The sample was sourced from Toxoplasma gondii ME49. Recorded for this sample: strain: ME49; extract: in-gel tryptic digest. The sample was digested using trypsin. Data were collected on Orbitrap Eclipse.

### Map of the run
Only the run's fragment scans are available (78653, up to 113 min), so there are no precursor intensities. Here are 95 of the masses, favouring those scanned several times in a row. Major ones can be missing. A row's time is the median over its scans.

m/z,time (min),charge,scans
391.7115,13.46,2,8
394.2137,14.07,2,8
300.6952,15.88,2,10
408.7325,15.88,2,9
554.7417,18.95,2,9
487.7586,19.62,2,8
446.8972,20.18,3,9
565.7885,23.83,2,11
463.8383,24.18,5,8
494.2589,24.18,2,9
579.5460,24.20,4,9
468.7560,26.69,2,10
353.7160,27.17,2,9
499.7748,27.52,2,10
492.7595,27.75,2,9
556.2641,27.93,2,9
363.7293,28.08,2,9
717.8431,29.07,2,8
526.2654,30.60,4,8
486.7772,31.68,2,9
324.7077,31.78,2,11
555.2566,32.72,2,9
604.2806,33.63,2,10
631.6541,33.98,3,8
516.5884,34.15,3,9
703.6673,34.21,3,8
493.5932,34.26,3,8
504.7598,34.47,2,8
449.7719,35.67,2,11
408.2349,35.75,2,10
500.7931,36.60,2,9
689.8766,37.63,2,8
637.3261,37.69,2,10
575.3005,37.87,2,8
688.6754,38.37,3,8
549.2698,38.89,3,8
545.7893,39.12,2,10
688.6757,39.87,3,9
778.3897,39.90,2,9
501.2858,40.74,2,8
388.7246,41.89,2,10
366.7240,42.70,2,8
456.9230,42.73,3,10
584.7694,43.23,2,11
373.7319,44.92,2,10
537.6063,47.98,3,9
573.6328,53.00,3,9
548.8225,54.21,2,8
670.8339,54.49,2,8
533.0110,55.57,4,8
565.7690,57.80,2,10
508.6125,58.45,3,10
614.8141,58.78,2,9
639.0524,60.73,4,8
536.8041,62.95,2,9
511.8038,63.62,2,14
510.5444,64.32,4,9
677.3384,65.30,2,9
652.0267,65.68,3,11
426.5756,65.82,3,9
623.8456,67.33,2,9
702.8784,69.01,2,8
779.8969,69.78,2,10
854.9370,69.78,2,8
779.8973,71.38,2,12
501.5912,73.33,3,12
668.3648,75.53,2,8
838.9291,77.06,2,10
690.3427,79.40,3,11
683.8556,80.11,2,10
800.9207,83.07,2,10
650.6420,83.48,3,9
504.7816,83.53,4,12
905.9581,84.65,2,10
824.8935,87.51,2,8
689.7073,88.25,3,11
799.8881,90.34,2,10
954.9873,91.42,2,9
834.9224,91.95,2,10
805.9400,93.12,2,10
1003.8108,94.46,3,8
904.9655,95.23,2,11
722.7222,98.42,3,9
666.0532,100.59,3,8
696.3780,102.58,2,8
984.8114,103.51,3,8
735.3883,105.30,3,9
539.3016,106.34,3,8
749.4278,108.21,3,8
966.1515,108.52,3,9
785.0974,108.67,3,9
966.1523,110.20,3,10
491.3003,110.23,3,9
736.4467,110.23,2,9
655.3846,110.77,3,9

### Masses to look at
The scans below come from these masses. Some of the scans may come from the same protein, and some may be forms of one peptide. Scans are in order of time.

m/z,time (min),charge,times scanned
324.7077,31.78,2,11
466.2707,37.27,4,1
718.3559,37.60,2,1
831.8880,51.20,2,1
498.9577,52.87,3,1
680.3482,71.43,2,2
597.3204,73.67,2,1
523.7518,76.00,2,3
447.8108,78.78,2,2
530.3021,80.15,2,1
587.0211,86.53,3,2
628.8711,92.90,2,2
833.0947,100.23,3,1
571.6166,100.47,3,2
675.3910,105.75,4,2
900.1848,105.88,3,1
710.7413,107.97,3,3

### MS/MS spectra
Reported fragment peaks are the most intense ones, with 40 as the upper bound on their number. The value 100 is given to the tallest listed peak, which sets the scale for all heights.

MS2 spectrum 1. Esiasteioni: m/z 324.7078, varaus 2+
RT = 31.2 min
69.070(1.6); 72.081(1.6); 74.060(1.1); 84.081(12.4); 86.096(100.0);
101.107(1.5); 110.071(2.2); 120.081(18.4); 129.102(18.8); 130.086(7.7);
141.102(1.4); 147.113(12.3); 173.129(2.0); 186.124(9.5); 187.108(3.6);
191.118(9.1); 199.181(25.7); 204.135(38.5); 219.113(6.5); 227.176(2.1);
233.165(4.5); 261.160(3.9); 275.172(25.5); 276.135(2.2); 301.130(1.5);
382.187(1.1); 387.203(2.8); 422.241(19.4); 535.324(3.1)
Marked peaks: no assignments
Best match: none found

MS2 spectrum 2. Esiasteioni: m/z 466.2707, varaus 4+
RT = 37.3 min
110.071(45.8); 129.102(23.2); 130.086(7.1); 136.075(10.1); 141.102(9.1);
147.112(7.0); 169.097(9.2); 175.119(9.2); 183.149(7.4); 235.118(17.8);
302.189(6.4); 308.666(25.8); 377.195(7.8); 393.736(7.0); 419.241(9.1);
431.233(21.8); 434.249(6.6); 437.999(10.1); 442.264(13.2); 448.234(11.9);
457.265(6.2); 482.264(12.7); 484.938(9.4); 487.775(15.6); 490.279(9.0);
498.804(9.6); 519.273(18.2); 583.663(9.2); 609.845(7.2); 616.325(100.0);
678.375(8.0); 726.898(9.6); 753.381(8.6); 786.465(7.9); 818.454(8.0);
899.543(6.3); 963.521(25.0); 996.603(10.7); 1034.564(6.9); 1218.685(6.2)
Marked peaks:
m/z 110.071: imm(H)
m/z 141.102: internal-PA-CO
m/z 169.097: internal-PA
m/z 175.119: y1
m/z 183.149: a2
m/z 235.118: internal-PH
m/z 308.666: y5++
m/z 377.195: y6++
m/z 419.241: internal-PHAL
m/z 434.249: internal-AKPH
m/z 437.999: y16++++
m/z 448.234: y3
m/z 482.264: y8++
m/z 484.938: y13+++
m/z 490.279: internal-PHALA
m/z 498.804: b10++
m/z 519.273: y4
m/z 583.663: y16+++
m/z 609.845: y11++
m/z 616.325: y5
m/z 678.375: y12++
m/z 726.898: y13++
m/z 753.381: y6
m/z 899.543: b9
m/z 963.521: y8
m/z 996.603: b10
m/z 1034.564: y9
m/z 1218.685: y11
Best match: LPAKPHALAPLHPAIC(cam)R
How sure: 99%
From: 3'-5' exonuclease domain-containing protein (TGME49_246970, S8ENK1)

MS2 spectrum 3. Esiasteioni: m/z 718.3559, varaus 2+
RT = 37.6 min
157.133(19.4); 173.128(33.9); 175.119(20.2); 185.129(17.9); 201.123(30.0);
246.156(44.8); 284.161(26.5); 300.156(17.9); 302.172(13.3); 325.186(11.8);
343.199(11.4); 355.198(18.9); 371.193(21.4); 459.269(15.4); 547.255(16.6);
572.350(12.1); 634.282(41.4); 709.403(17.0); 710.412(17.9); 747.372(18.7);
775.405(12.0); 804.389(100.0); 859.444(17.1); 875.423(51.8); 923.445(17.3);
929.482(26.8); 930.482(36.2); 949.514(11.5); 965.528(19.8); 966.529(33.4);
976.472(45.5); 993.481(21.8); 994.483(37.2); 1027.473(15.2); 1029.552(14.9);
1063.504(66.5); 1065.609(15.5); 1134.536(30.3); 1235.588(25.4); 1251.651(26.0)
Marked peaks:
m/z 173.128: a2
m/z 175.119: y1
m/z 201.123: b2
m/z 246.156: y2
m/z 284.161: b3-H2O
m/z 302.172: b3
m/z 343.199: internal-TAGL
m/z 355.198: b4-H2O
m/z 547.255: y5
m/z 634.282: y6
m/z 747.372: y7
m/z 804.389: y8
m/z 875.423: y9
m/z 976.472: y10
m/z 1063.504: y11
m/z 1134.536: y12
m/z 1235.588: y13
Best match: SLTASTAGLSGEDAR
How sure: 99%
From: 3'-5' exonuclease domain-containing protein (TGME49_246970, S8ENK1)
Probable second peptide in the scan: AIDAVQQHLGQVR/2 at m/z 717.89, with b2 185.129, b3 300.156, b4 371.193, y4 459.269, y5 572.350, y8 965.528

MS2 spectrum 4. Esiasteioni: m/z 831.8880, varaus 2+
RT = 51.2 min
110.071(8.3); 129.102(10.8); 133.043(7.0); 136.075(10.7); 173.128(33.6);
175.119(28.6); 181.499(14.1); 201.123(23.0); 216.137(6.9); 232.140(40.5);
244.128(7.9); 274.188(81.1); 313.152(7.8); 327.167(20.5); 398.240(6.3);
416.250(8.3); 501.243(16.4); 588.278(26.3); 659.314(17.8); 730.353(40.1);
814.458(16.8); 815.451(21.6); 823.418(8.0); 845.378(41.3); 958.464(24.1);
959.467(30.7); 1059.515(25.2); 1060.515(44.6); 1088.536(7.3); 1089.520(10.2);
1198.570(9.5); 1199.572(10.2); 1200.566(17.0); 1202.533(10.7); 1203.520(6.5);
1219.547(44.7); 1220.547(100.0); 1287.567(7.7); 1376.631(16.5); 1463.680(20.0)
Marked peaks:
m/z 133.043: imm(C(cam))
m/z 173.128: a2
m/z 175.119: y1
m/z 201.123: b2
m/z 232.140: y2
m/z 244.128: internal-SGV
m/z 313.152: internal-ASGP
m/z 327.167: b4-H2O
m/z 501.243: y5
m/z 588.278: y6
m/z 659.314: y7
m/z 730.353: y8
m/z 845.378: y9
m/z 958.464: y10
m/z 1059.515: y11
m/z 1202.533: y12-NH3
m/z 1219.547: b13
Best match: SLSGVC(cam)TLDAASGPDGR
How sure: 99%
From: 3'-5' exonuclease domain-containing protein (TGME49_246970, S8ENK1)

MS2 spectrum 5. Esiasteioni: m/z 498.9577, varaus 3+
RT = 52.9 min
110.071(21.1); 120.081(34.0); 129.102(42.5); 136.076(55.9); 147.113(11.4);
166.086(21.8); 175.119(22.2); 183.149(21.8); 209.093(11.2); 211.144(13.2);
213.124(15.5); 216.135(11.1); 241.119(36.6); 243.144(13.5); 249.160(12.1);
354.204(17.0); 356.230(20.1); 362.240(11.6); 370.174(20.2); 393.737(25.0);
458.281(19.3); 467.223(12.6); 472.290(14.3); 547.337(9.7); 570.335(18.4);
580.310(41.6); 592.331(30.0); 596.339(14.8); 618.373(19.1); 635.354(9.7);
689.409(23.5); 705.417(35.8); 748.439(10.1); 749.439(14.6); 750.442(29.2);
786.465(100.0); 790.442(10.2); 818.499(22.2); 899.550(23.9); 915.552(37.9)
Marked peaks:
m/z 129.102: y1-H2O
m/z 147.113: y1
m/z 362.240: y3
m/z 370.174: b4
m/z 458.281: y8++
m/z 467.223: b5
m/z 580.310: b6
m/z 592.331: y5
m/z 705.417: y6
m/z 790.442: b8
m/z 818.499: y7
m/z 915.552: y8
Best match: SPNAPLPLLTESKK
How sure: 99%
From: 3'-5' exonuclease domain-containing protein (TGME49_246970, S8ENK1)

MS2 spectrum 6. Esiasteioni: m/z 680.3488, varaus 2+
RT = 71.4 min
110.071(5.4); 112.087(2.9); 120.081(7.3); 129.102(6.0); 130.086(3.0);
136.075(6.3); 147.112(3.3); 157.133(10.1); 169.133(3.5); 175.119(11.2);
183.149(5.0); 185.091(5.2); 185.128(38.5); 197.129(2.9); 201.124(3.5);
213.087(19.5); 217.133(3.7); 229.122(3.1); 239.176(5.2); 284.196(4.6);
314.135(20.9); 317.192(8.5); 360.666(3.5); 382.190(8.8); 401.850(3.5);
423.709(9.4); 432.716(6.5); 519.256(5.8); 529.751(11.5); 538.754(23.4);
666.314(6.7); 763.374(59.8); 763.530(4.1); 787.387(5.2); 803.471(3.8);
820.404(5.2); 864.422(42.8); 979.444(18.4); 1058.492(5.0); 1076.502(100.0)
Marked peaks:
m/z 112.087: imm(R-NH3)
m/z 120.081: imm(F)
m/z 157.133: a2
m/z 169.133: internal-VP-CO
m/z 175.119: y1
m/z 185.091: internal-PD-CO
m/z 185.128: b2
m/z 197.129: internal-VP
m/z 213.087: internal-PD
m/z 284.196: b3
m/z 314.135: internal-PDT
m/z 317.192: y3
m/z 382.190: y7++
m/z 423.709: y8-H2O++
m/z 432.716: y8++
m/z 519.256: y5
m/z 529.751: y10-H2O++
m/z 538.754: y10++
m/z 666.314: y6
m/z 763.374: y7
m/z 864.422: y8
m/z 979.444: y9
m/z 1058.492: y10-H2O
m/z 1076.502: y10
Best match: LAVPDTPFSDAAR
How sure: 99%
From: 3'-5' exonuclease domain-containing protein (TGME49_246970, S8ENK1)

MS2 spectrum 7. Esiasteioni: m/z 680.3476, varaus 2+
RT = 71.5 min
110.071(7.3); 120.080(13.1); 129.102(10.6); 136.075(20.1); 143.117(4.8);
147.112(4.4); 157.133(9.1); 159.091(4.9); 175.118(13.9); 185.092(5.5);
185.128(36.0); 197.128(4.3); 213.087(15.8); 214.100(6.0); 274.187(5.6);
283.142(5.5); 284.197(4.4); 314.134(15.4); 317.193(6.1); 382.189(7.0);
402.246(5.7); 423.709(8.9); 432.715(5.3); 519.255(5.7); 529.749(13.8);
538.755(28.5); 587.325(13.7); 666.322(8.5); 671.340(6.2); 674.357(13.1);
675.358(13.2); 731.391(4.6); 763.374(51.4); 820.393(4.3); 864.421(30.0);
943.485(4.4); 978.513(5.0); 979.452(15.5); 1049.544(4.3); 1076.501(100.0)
Same precursor as scan 6 and at about the same time. Shared peaks include that scan's y6, y7, y7++, y8, y8++, y9, y10 and y10++.
Marked peaks:
m/z 120.080: imm(F)
m/z 157.133: a2
m/z 175.118: y1
m/z 185.092: internal-PD-CO
m/z 185.128: b2
m/z 197.128: internal-VP
m/z 213.087: internal-PD
m/z 284.197: b3
m/z 314.134: internal-PDT
m/z 317.193: y3
m/z 382.189: y7++
m/z 423.709: y8-H2O++
m/z 432.715: y8++
m/z 519.255: y5
m/z 529.749: y10-H2O++
m/z 538.755: y10++
m/z 666.322: y6
m/z 671.340: parent-H2O++
m/z 763.374: y7
m/z 864.421: y8
m/z 979.452: y9
m/z 1076.501: y10
Best match: LAVPDTPFSDAAR
How sure: 99%
From: 3'-5' exonuclease domain-containing protein (TGME49_246970, S8ENK1)

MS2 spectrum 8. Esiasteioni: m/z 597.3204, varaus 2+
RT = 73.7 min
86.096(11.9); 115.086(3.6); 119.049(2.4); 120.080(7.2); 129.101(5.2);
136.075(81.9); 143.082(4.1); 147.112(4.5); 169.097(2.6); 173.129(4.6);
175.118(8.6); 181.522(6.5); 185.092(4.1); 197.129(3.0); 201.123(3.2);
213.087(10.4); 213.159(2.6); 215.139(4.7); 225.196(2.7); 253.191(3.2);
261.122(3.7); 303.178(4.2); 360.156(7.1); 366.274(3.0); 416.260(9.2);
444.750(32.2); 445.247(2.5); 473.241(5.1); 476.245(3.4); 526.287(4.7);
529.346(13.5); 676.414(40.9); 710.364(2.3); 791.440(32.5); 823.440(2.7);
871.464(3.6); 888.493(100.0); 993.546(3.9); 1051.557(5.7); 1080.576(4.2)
Marked peaks:
m/z 86.096: imm(L/I)
m/z 115.086: a2
m/z 120.080: imm(F)
m/z 136.075: imm(Y)
m/z 143.082: b2
m/z 175.118: y1
m/z 185.092: internal-PD-CO
m/z 213.087: internal-PD
m/z 261.122: internal-YP
m/z 303.178: y2
m/z 360.156: internal-PDF
m/z 416.260: y3
m/z 444.750: y7++
m/z 473.241: internal-PDFL
m/z 526.287: y8++
m/z 529.346: y4
m/z 676.414: y5
m/z 791.440: y6
m/z 871.464: y7-NH3
m/z 888.493: y7
m/z 1051.557: y8
Best match: AAYPDFLIQR
How sure: 99%
From: 3'-5' exonuclease domain-containing protein (TGME49_246970, S8ENK1)

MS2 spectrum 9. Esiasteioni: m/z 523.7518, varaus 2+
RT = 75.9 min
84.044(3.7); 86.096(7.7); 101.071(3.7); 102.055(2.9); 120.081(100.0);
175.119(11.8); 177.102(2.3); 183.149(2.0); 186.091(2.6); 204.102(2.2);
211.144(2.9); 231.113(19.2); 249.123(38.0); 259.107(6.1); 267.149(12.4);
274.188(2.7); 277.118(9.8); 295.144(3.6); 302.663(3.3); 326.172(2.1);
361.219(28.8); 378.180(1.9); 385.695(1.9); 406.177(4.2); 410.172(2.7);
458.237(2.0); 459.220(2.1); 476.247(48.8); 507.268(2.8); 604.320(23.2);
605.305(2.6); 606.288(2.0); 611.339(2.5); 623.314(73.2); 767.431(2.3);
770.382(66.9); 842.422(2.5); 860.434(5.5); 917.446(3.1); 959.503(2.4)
Marked peaks:
m/z 84.044: imm(E-H2O)
m/z 102.055: a1
m/z 120.081: imm(F)
m/z 175.119: y1
m/z 249.123: a2
m/z 259.107: b2-H2O
m/z 267.149: internal-FF-CO
m/z 274.188: y2
m/z 277.118: b2
m/z 295.144: internal-FF
m/z 361.219: y3
m/z 385.695: y6++
m/z 406.177: b3-H2O
m/z 410.172: internal-FFD
m/z 458.237: y4-H2O
m/z 459.220: y4-NH3
m/z 476.247: y4
m/z 605.305: y5-H2O
m/z 606.288: y5-NH3
m/z 623.314: y5
m/z 770.382: y6
m/z 917.446: y7
Best match: EFFFDSVR
How sure: 99%
From: Protein translocation complex, SEC61 gamma subunit (TGME49_230380, A0A125YZ70)

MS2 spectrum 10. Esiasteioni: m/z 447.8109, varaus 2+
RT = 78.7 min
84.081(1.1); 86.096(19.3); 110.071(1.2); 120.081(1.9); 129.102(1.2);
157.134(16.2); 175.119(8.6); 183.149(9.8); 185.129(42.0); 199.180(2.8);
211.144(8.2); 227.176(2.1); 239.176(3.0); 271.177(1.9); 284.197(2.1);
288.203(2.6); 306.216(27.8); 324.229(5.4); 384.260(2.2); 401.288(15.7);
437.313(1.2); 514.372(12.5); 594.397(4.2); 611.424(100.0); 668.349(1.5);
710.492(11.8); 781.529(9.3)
Marked peaks:
m/z 86.096: imm(L/I)
m/z 157.134: internal-AL-CO
m/z 175.119: y1
m/z 183.149: internal-LP-CO
m/z 185.129: internal-AL
m/z 199.180: internal-LI-CO
m/z 211.144: internal-LP
m/z 227.176: internal-LI
m/z 271.177: y2-NH3
m/z 284.197: b3
m/z 288.203: y2
m/z 306.216: y5++
m/z 324.229: internal-LPL
m/z 384.260: y3-NH3
m/z 401.288: y3
m/z 437.313: internal-LPLI
m/z 514.372: y4
m/z 594.397: y5-NH3
m/z 611.424: y5
Best match: VALPLILR
How sure: 98%
From: SWI2/SNF2-containing protein RAD26 (RAD26, S8F842)

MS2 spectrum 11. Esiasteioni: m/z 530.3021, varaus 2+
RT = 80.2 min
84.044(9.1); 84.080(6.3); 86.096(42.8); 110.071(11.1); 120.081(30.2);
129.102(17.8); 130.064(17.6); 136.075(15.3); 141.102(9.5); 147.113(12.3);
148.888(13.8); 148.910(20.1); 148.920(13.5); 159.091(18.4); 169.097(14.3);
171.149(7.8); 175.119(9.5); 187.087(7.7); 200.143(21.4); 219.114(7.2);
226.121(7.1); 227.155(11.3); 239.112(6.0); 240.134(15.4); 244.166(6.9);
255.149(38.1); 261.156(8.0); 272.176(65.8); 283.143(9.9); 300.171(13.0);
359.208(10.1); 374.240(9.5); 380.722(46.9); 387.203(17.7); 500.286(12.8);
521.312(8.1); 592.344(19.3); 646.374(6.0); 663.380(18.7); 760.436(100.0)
Marked peaks:
m/z 84.080: imm(K-NH3)
m/z 86.096: imm(L/I)
m/z 120.081: imm(F)
m/z 129.102: y1-H2O
m/z 141.102: internal-PA-CO
m/z 147.113: y1
m/z 159.091: imm(W)
m/z 169.097: internal-PA
m/z 219.114: internal-AF
m/z 240.134: internal-PAA
m/z 261.156: y2
m/z 272.176: a2
m/z 300.171: b2
m/z 374.240: y3
m/z 380.722: y7++
m/z 387.203: internal-PAAF
m/z 500.286: internal-PAAFL
m/z 521.312: y4
m/z 592.344: y5
m/z 663.380: y6
m/z 760.436: y7
Best match: WLPAAFLNK
How sure: 99%
From: 3'-5' exonuclease domain-containing protein (TGME49_246970, S8ENK1)

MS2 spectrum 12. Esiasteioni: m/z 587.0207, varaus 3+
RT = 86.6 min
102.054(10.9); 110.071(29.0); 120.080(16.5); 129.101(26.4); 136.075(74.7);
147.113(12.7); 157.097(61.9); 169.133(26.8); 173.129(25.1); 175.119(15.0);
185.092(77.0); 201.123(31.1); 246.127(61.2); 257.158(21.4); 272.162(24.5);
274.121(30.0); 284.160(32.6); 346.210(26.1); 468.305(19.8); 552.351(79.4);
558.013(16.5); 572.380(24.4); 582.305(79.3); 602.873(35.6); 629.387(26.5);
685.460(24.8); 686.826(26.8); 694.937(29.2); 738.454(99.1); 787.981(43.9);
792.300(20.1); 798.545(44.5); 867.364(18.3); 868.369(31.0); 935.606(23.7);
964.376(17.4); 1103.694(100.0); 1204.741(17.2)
Marked peaks:
m/z 110.071: imm(H)
m/z 129.101: y1-H2O
m/z 147.113: y1
m/z 157.097: a2
m/z 173.129: internal-SL-CO
m/z 185.092: b2
m/z 201.123: internal-SL
m/z 257.158: y2-H2O
m/z 272.162: internal-SLA
m/z 284.160: b3
m/z 346.210: y3
m/z 468.305: y8++
m/z 552.351: y10++
m/z 558.013: y16+++
m/z 572.380: y5
m/z 602.873: y11++
m/z 629.387: y12-H2O++
m/z 685.460: y6
m/z 694.937: y13++
m/z 738.454: y14++
m/z 787.981: y15++
m/z 798.545: y7
m/z 935.606: y8
m/z 1103.694: y10
m/z 1204.741: y11
Best match: SPVSLATPAHLLLLAQK
How sure: 99%
From: 3'-5' exonuclease domain-containing protein (TGME49_246970, S8ENK1)

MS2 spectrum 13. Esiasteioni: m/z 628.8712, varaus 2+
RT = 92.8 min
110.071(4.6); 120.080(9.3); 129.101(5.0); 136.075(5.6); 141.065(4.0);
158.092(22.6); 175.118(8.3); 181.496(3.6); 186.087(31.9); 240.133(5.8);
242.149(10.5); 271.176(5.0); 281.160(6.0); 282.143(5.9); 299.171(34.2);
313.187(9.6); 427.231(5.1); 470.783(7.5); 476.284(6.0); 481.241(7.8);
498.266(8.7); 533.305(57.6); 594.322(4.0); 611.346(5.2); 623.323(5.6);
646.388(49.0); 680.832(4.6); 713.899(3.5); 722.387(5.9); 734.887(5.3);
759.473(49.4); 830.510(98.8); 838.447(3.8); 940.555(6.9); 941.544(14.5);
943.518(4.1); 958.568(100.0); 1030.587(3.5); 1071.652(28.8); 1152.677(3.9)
Marked peaks:
m/z 158.092: a2
m/z 175.118: y1
m/z 186.087: b2
m/z 242.149: internal-LQ
m/z 271.176: a3
m/z 281.160: b3-H2O
m/z 282.143: b3-NH3
m/z 299.171: b3
m/z 313.187: internal-ALQ
m/z 427.231: b4
m/z 470.783: y9-H2O++
m/z 476.284: y4
m/z 481.241: b5-NH3
m/z 498.266: b5
m/z 533.305: y5
m/z 594.322: b6-NH3
m/z 611.346: b6
m/z 646.388: y6
m/z 759.473: y7
m/z 830.510: y8
m/z 940.555: y9-H2O
m/z 941.544: y9-NH3
m/z 958.568: y9
m/z 1071.652: y10
Best match: NALQALLGTVTR
How sure: 99%
From: 3'-5' exonuclease domain-containing protein (TGME49_246970, S8ENK1)

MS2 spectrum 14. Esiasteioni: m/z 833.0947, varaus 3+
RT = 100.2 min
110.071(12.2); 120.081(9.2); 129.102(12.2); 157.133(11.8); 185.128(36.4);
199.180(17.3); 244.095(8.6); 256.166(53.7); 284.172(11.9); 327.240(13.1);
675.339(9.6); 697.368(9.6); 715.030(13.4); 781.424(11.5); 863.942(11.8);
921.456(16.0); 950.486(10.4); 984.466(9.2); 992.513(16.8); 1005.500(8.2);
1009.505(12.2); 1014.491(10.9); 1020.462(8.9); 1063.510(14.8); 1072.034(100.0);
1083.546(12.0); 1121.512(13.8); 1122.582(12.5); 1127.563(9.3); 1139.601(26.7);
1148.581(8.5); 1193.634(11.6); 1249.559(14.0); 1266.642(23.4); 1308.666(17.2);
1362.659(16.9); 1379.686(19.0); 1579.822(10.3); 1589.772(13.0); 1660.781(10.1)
Marked peaks:
m/z 110.071: imm(H)
m/z 129.102: y1-H2O
m/z 157.133: a2
m/z 185.128: b2
m/z 256.166: b3
m/z 697.368: y6
m/z 1014.491: y19-H2O++
m/z 1020.462: y8
m/z 1063.510: y20-NH3++
m/z 1072.034: y20++
m/z 1083.546: b21++
m/z 1121.512: y9
m/z 1148.581: y22-NH3++
m/z 1249.559: y10
m/z 1362.659: y11
m/z 1589.772: y13
m/z 1660.781: y14
Best match: ALAVPGGASLANLLQTYC(cam)HVEANK
How sure: 90%
From: 3'-5' exonuclease domain-containing protein (TGME49_246970, S8ENK1)

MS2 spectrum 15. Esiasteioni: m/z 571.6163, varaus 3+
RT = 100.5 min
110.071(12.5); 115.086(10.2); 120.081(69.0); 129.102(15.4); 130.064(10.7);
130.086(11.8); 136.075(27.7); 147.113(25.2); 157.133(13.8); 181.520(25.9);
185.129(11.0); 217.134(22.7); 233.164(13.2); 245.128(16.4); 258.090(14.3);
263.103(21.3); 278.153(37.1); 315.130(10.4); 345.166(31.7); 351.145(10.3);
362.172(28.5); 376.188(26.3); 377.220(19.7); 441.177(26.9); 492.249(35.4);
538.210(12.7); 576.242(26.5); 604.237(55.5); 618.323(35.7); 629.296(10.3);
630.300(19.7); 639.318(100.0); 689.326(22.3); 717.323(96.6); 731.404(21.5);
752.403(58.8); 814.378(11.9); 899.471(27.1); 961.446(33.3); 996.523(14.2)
Marked peaks:
m/z 110.071: imm(H)
m/z 120.081: imm(F)
m/z 129.102: y1-H2O
m/z 130.086: y1-NH3
m/z 136.075: imm(Y)
m/z 147.113: y1
m/z 217.134: internal-PF-CO
m/z 245.128: internal-PF
m/z 263.103: internal-FD
m/z 278.153: y2
m/z 362.172: internal-FDV
m/z 376.188: internal-IFD
m/z 377.220: y3
m/z 441.177: b4
m/z 492.249: y4
m/z 576.242: a5
m/z 604.237: b5
m/z 639.318: y5
m/z 689.326: a6
m/z 717.323: b6
m/z 752.403: y6
m/z 814.378: b7
m/z 899.471: y7
m/z 961.446: b8
m/z 996.523: y8
Best match: SDTHYLPFIFDVMK
How sure: 99%
From: 3'-5' exonuclease domain-containing protein (TGME49_246970, S8ENK1)

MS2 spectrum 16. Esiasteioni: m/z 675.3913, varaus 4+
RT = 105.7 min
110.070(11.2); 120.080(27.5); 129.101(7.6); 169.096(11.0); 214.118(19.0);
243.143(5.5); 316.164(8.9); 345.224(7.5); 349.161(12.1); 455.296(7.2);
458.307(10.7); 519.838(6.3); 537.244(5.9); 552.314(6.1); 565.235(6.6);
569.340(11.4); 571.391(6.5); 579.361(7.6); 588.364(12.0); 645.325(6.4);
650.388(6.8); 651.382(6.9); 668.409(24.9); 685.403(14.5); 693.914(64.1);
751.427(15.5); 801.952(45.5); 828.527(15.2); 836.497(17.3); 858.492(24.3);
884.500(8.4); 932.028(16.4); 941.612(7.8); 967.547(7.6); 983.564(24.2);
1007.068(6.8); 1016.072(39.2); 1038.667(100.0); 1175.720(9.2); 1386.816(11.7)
Marked peaks:
m/z 110.070: imm(H)
m/z 120.080: imm(F)
m/z 169.096: internal-PA
m/z 214.118: b2
m/z 243.143: internal-NK
m/z 316.164: internal-PAF
m/z 345.224: y3
m/z 349.161: internal-PNH
m/z 455.296: internal-LNKV
m/z 458.307: y4
m/z 519.838: y10++
m/z 552.314: b5-NH3
m/z 569.340: b5
m/z 571.391: y5
m/z 579.361: y11-H2O++
m/z 588.364: y11++
m/z 645.325: internal-PAFLTD
m/z 651.382: b6-NH3
m/z 668.409: b6
m/z 685.403: y13-NH3++
m/z 693.914: y13++
m/z 751.427: y14++
m/z 801.952: y15++
m/z 828.527: y8
m/z 836.497: b8
m/z 858.492: y16++
m/z 932.028: y17++
m/z 941.612: y9
m/z 967.547: y18++
m/z 983.564: b9
m/z 1007.068: y19-H2O++
m/z 1016.072: y19++
m/z 1038.667: y10
m/z 1175.720: y11
m/z 1386.816: y13
Best match: VNLNKVPAFLTDPNHPIGSLLLGLR
How sure: 98%
From: Protein translocation complex, SEC61 gamma subunit (TGME49_230380, A0A125YZ70)

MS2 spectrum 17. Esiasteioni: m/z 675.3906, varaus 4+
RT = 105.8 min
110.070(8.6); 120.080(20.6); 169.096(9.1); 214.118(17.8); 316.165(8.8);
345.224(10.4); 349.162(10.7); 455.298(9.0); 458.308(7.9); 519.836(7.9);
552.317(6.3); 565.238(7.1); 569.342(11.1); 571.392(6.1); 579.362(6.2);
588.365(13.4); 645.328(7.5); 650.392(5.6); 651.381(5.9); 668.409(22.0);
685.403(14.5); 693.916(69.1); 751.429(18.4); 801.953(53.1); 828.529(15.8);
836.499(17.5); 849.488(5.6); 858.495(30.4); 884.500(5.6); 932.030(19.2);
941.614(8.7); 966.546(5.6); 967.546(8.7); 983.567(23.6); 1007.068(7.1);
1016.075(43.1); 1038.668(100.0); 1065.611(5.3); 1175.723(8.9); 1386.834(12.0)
The same precursor as scan 16 and at about the same time. Recurring here: that scan's y13, y13++, y14++, y15++, y16++, y17++, y18++ and y19++.
Marked peaks:
m/z 110.070: imm(H)
m/z 120.080: imm(F)
m/z 169.096: internal-PA
m/z 214.118: b2
m/z 316.165: internal-PAF
m/z 345.224: y3
m/z 349.162: internal-PNH
m/z 455.298: internal-LNKV
m/z 458.308: y4
m/z 519.836: y10++
m/z 552.317: b5-NH3
m/z 569.342: b5
m/z 571.392: y5
m/z 579.362: y11-H2O++
m/z 588.365: y11++
m/z 645.328: internal-PAFLTD
m/z 651.381: b6-NH3
m/z 668.409: b6
m/z 685.403: y13-NH3++
m/z 693.916: y13++
m/z 751.429: y14++
m/z 801.953: y15++
m/z 828.529: y8
m/z 836.499: b8
m/z 849.488: y16-H2O++
m/z 858.495: y16++
m/z 932.030: y17++
m/z 941.614: y9
m/z 966.546: b9-NH3
m/z 967.546: y18++
m/z 983.567: b9
m/z 1007.068: y19-H2O++
m/z 1016.075: y19++
m/z 1038.668: y10
m/z 1065.611: y20++
m/z 1175.723: y11
m/z 1386.834: y13
Best match: VNLNKVPAFLTDPNHPIGSLLLGLR
How sure: 99%
From: Protein translocation complex, SEC61 gamma subunit (TGME49_230380, A0A125YZ70)

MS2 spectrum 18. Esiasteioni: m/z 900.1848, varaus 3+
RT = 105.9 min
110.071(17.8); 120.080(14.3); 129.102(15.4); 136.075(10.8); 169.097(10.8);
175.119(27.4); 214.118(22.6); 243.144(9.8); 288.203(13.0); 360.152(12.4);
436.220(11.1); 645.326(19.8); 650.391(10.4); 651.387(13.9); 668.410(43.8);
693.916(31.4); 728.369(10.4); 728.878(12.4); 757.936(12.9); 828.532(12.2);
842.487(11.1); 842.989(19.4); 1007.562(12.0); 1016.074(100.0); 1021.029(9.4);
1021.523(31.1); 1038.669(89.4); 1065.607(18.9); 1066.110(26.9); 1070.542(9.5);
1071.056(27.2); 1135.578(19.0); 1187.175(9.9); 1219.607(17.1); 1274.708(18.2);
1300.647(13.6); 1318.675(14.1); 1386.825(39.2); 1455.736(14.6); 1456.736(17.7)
Same neutral mass as scan 17, in a different charge state and at about the same time. Recurring here: that scan's b2, b6, y8, y10, y13, y13++, y19++ and y20++.
Marked peaks:
m/z 110.071: imm(H)
m/z 120.080: imm(F)
m/z 169.097: internal-PA
m/z 175.119: y1
m/z 214.118: b2
m/z 243.144: internal-NK
m/z 288.203: y2
m/z 645.326: internal-PAFLTD
m/z 651.387: b6-NH3
m/z 668.410: b6
m/z 693.916: y13++
m/z 828.532: y8
m/z 1007.562: y19-NH3++
m/z 1016.074: y19++
m/z 1038.669: y10
m/z 1065.607: y20++
m/z 1066.110: y20++ isotope
m/z 1386.825: y13
Best match: VNLNKVPAFLTDPNHPIGSLLLGLR
How sure: 90%
From: Protein translocation complex, SEC61 gamma subunit (TGME49_230380, A0A125YZ70)

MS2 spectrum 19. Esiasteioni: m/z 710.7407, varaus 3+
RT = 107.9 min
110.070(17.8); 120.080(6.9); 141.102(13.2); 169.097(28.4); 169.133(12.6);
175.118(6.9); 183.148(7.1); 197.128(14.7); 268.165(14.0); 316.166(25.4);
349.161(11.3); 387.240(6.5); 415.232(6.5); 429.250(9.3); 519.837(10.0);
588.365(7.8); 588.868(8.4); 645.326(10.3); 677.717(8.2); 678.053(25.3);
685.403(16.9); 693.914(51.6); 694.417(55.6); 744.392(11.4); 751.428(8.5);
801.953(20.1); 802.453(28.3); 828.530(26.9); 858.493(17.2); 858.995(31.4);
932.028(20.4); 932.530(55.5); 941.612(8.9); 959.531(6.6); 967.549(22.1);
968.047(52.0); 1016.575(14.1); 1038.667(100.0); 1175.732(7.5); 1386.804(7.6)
Against scan 18, the neutral mass is about 568.33 Da lighter. Shared peaks include scan 18's y1, y8, y10, y13 and y13++.
Marked peaks:
m/z 110.070: imm(H)
m/z 120.080: imm(F)
m/z 141.102: internal-PA-CO
m/z 169.097: internal-PA
m/z 169.133: a2
m/z 175.118: y1
m/z 197.128: b2
m/z 268.165: b3
m/z 316.166: internal-PAF
m/z 349.161: internal-PNH
m/z 387.240: a4
m/z 415.232: b4
m/z 429.250: internal-PAFL
m/z 519.837: y10++
m/z 588.365: y11++
m/z 588.868: y11++ isotope
m/z 645.326: internal-PAFLTD
m/z 677.717: y19+++
m/z 685.403: y13-NH3++
m/z 693.914: y13++
m/z 694.417: y13++ isotope
m/z 744.392: b7
m/z 751.428: y14++
m/z 801.953: y15++
m/z 802.453: y15++ isotope
m/z 828.530: y8
m/z 858.493: y16++
m/z 858.995: y16++ isotope
m/z 932.028: y17++
m/z 941.612: y9
m/z 967.549: y18++
m/z 1038.667: y10
m/z 1175.732: y11
m/z 1386.804: y13
Best match: VPAFLTDPNHPIGSLLLGLR
How sure: 99%
From: Protein translocation complex, SEC61 gamma subunit (TGME49_230380, A0A125YZ70)

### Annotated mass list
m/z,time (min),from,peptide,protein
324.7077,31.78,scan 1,not assigned,-
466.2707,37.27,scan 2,LPAKPHALAPLHPAIC(cam)R,3'-5' exonuclease domain-containing protein (S8ENK1)
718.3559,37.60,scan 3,SLTASTAGLSGEDAR,3'-5' exonuclease domain-containing protein (S8ENK1)
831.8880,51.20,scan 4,SLSGVC(cam)TLDAASGPDGR,3'-5' exonuclease domain-containing protein (S8ENK1)
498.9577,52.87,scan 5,SPNAPLPLLTESKK,3'-5' exonuclease domain-containing protein (S8ENK1)
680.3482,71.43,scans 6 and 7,LAVPDTPFSDAAR,3'-5' exonuclease domain-containing protein (S8ENK1)
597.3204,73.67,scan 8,AAYPDFLIQR,3'-5' exonuclease domain-containing protein (S8ENK1)
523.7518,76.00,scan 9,EFFFDSVR,"Protein translocation complex, SEC61 gamma subunit (A0A125YZ70)"
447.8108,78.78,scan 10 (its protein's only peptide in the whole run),VALPLILR,RAD26 (rests on one peptide)
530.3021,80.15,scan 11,WLPAAFLNK,3'-5' exonuclease domain-containing protein (S8ENK1)
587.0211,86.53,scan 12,SPVSLATPAHLLLLAQK,3'-5' exonuclease domain-containing protein (S8ENK1)
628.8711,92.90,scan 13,NALQALLGTVTR,3'-5' exonuclease domain-containing protein (S8ENK1)
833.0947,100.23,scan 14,ALAVPGGASLANLLQTYC(cam)HVEANK,3'-5' exonuclease domain-containing protein (S8ENK1)
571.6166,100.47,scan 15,SDTHYLPFIFDVMK,3'-5' exonuclease domain-containing protein (S8ENK1)
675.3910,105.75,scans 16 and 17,VNLNKVPAFLTDPNHPIGSLLLGLR,"Protein translocation complex, SEC61 gamma subunit (A0A125YZ70)"
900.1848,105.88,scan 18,VNLNKVPAFLTDPNHPIGSLLLGLR,"Protein translocation complex, SEC61 gamma subunit (A0A125YZ70)"
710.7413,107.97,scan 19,VPAFLTDPNHPIGSLLLGLR,"Protein translocation complex, SEC61 gamma subunit (A0A125YZ70)"

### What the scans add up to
- Scans 2, 3, 4, 5, 6, 7, 8, 11, 12, 13, 14 and 15: 11 peptides of 3'-5' exonuclease domain-containing protein (TGME49_246970, S8ENK1). These scans cover residues 28-39, 84-96, 104-120, 153-181, 258-274, 570-593, 615-628, 725-741, 957-966 and 1312-1320 of its 1353 residues.
- Scans 9, 16, 17, 18 and 19: 3 peptides of Protein translocation complex, SEC61 gamma subunit (TGME49_230380, A0A125YZ70). These scans cover residues 67-99 of its 149 residues.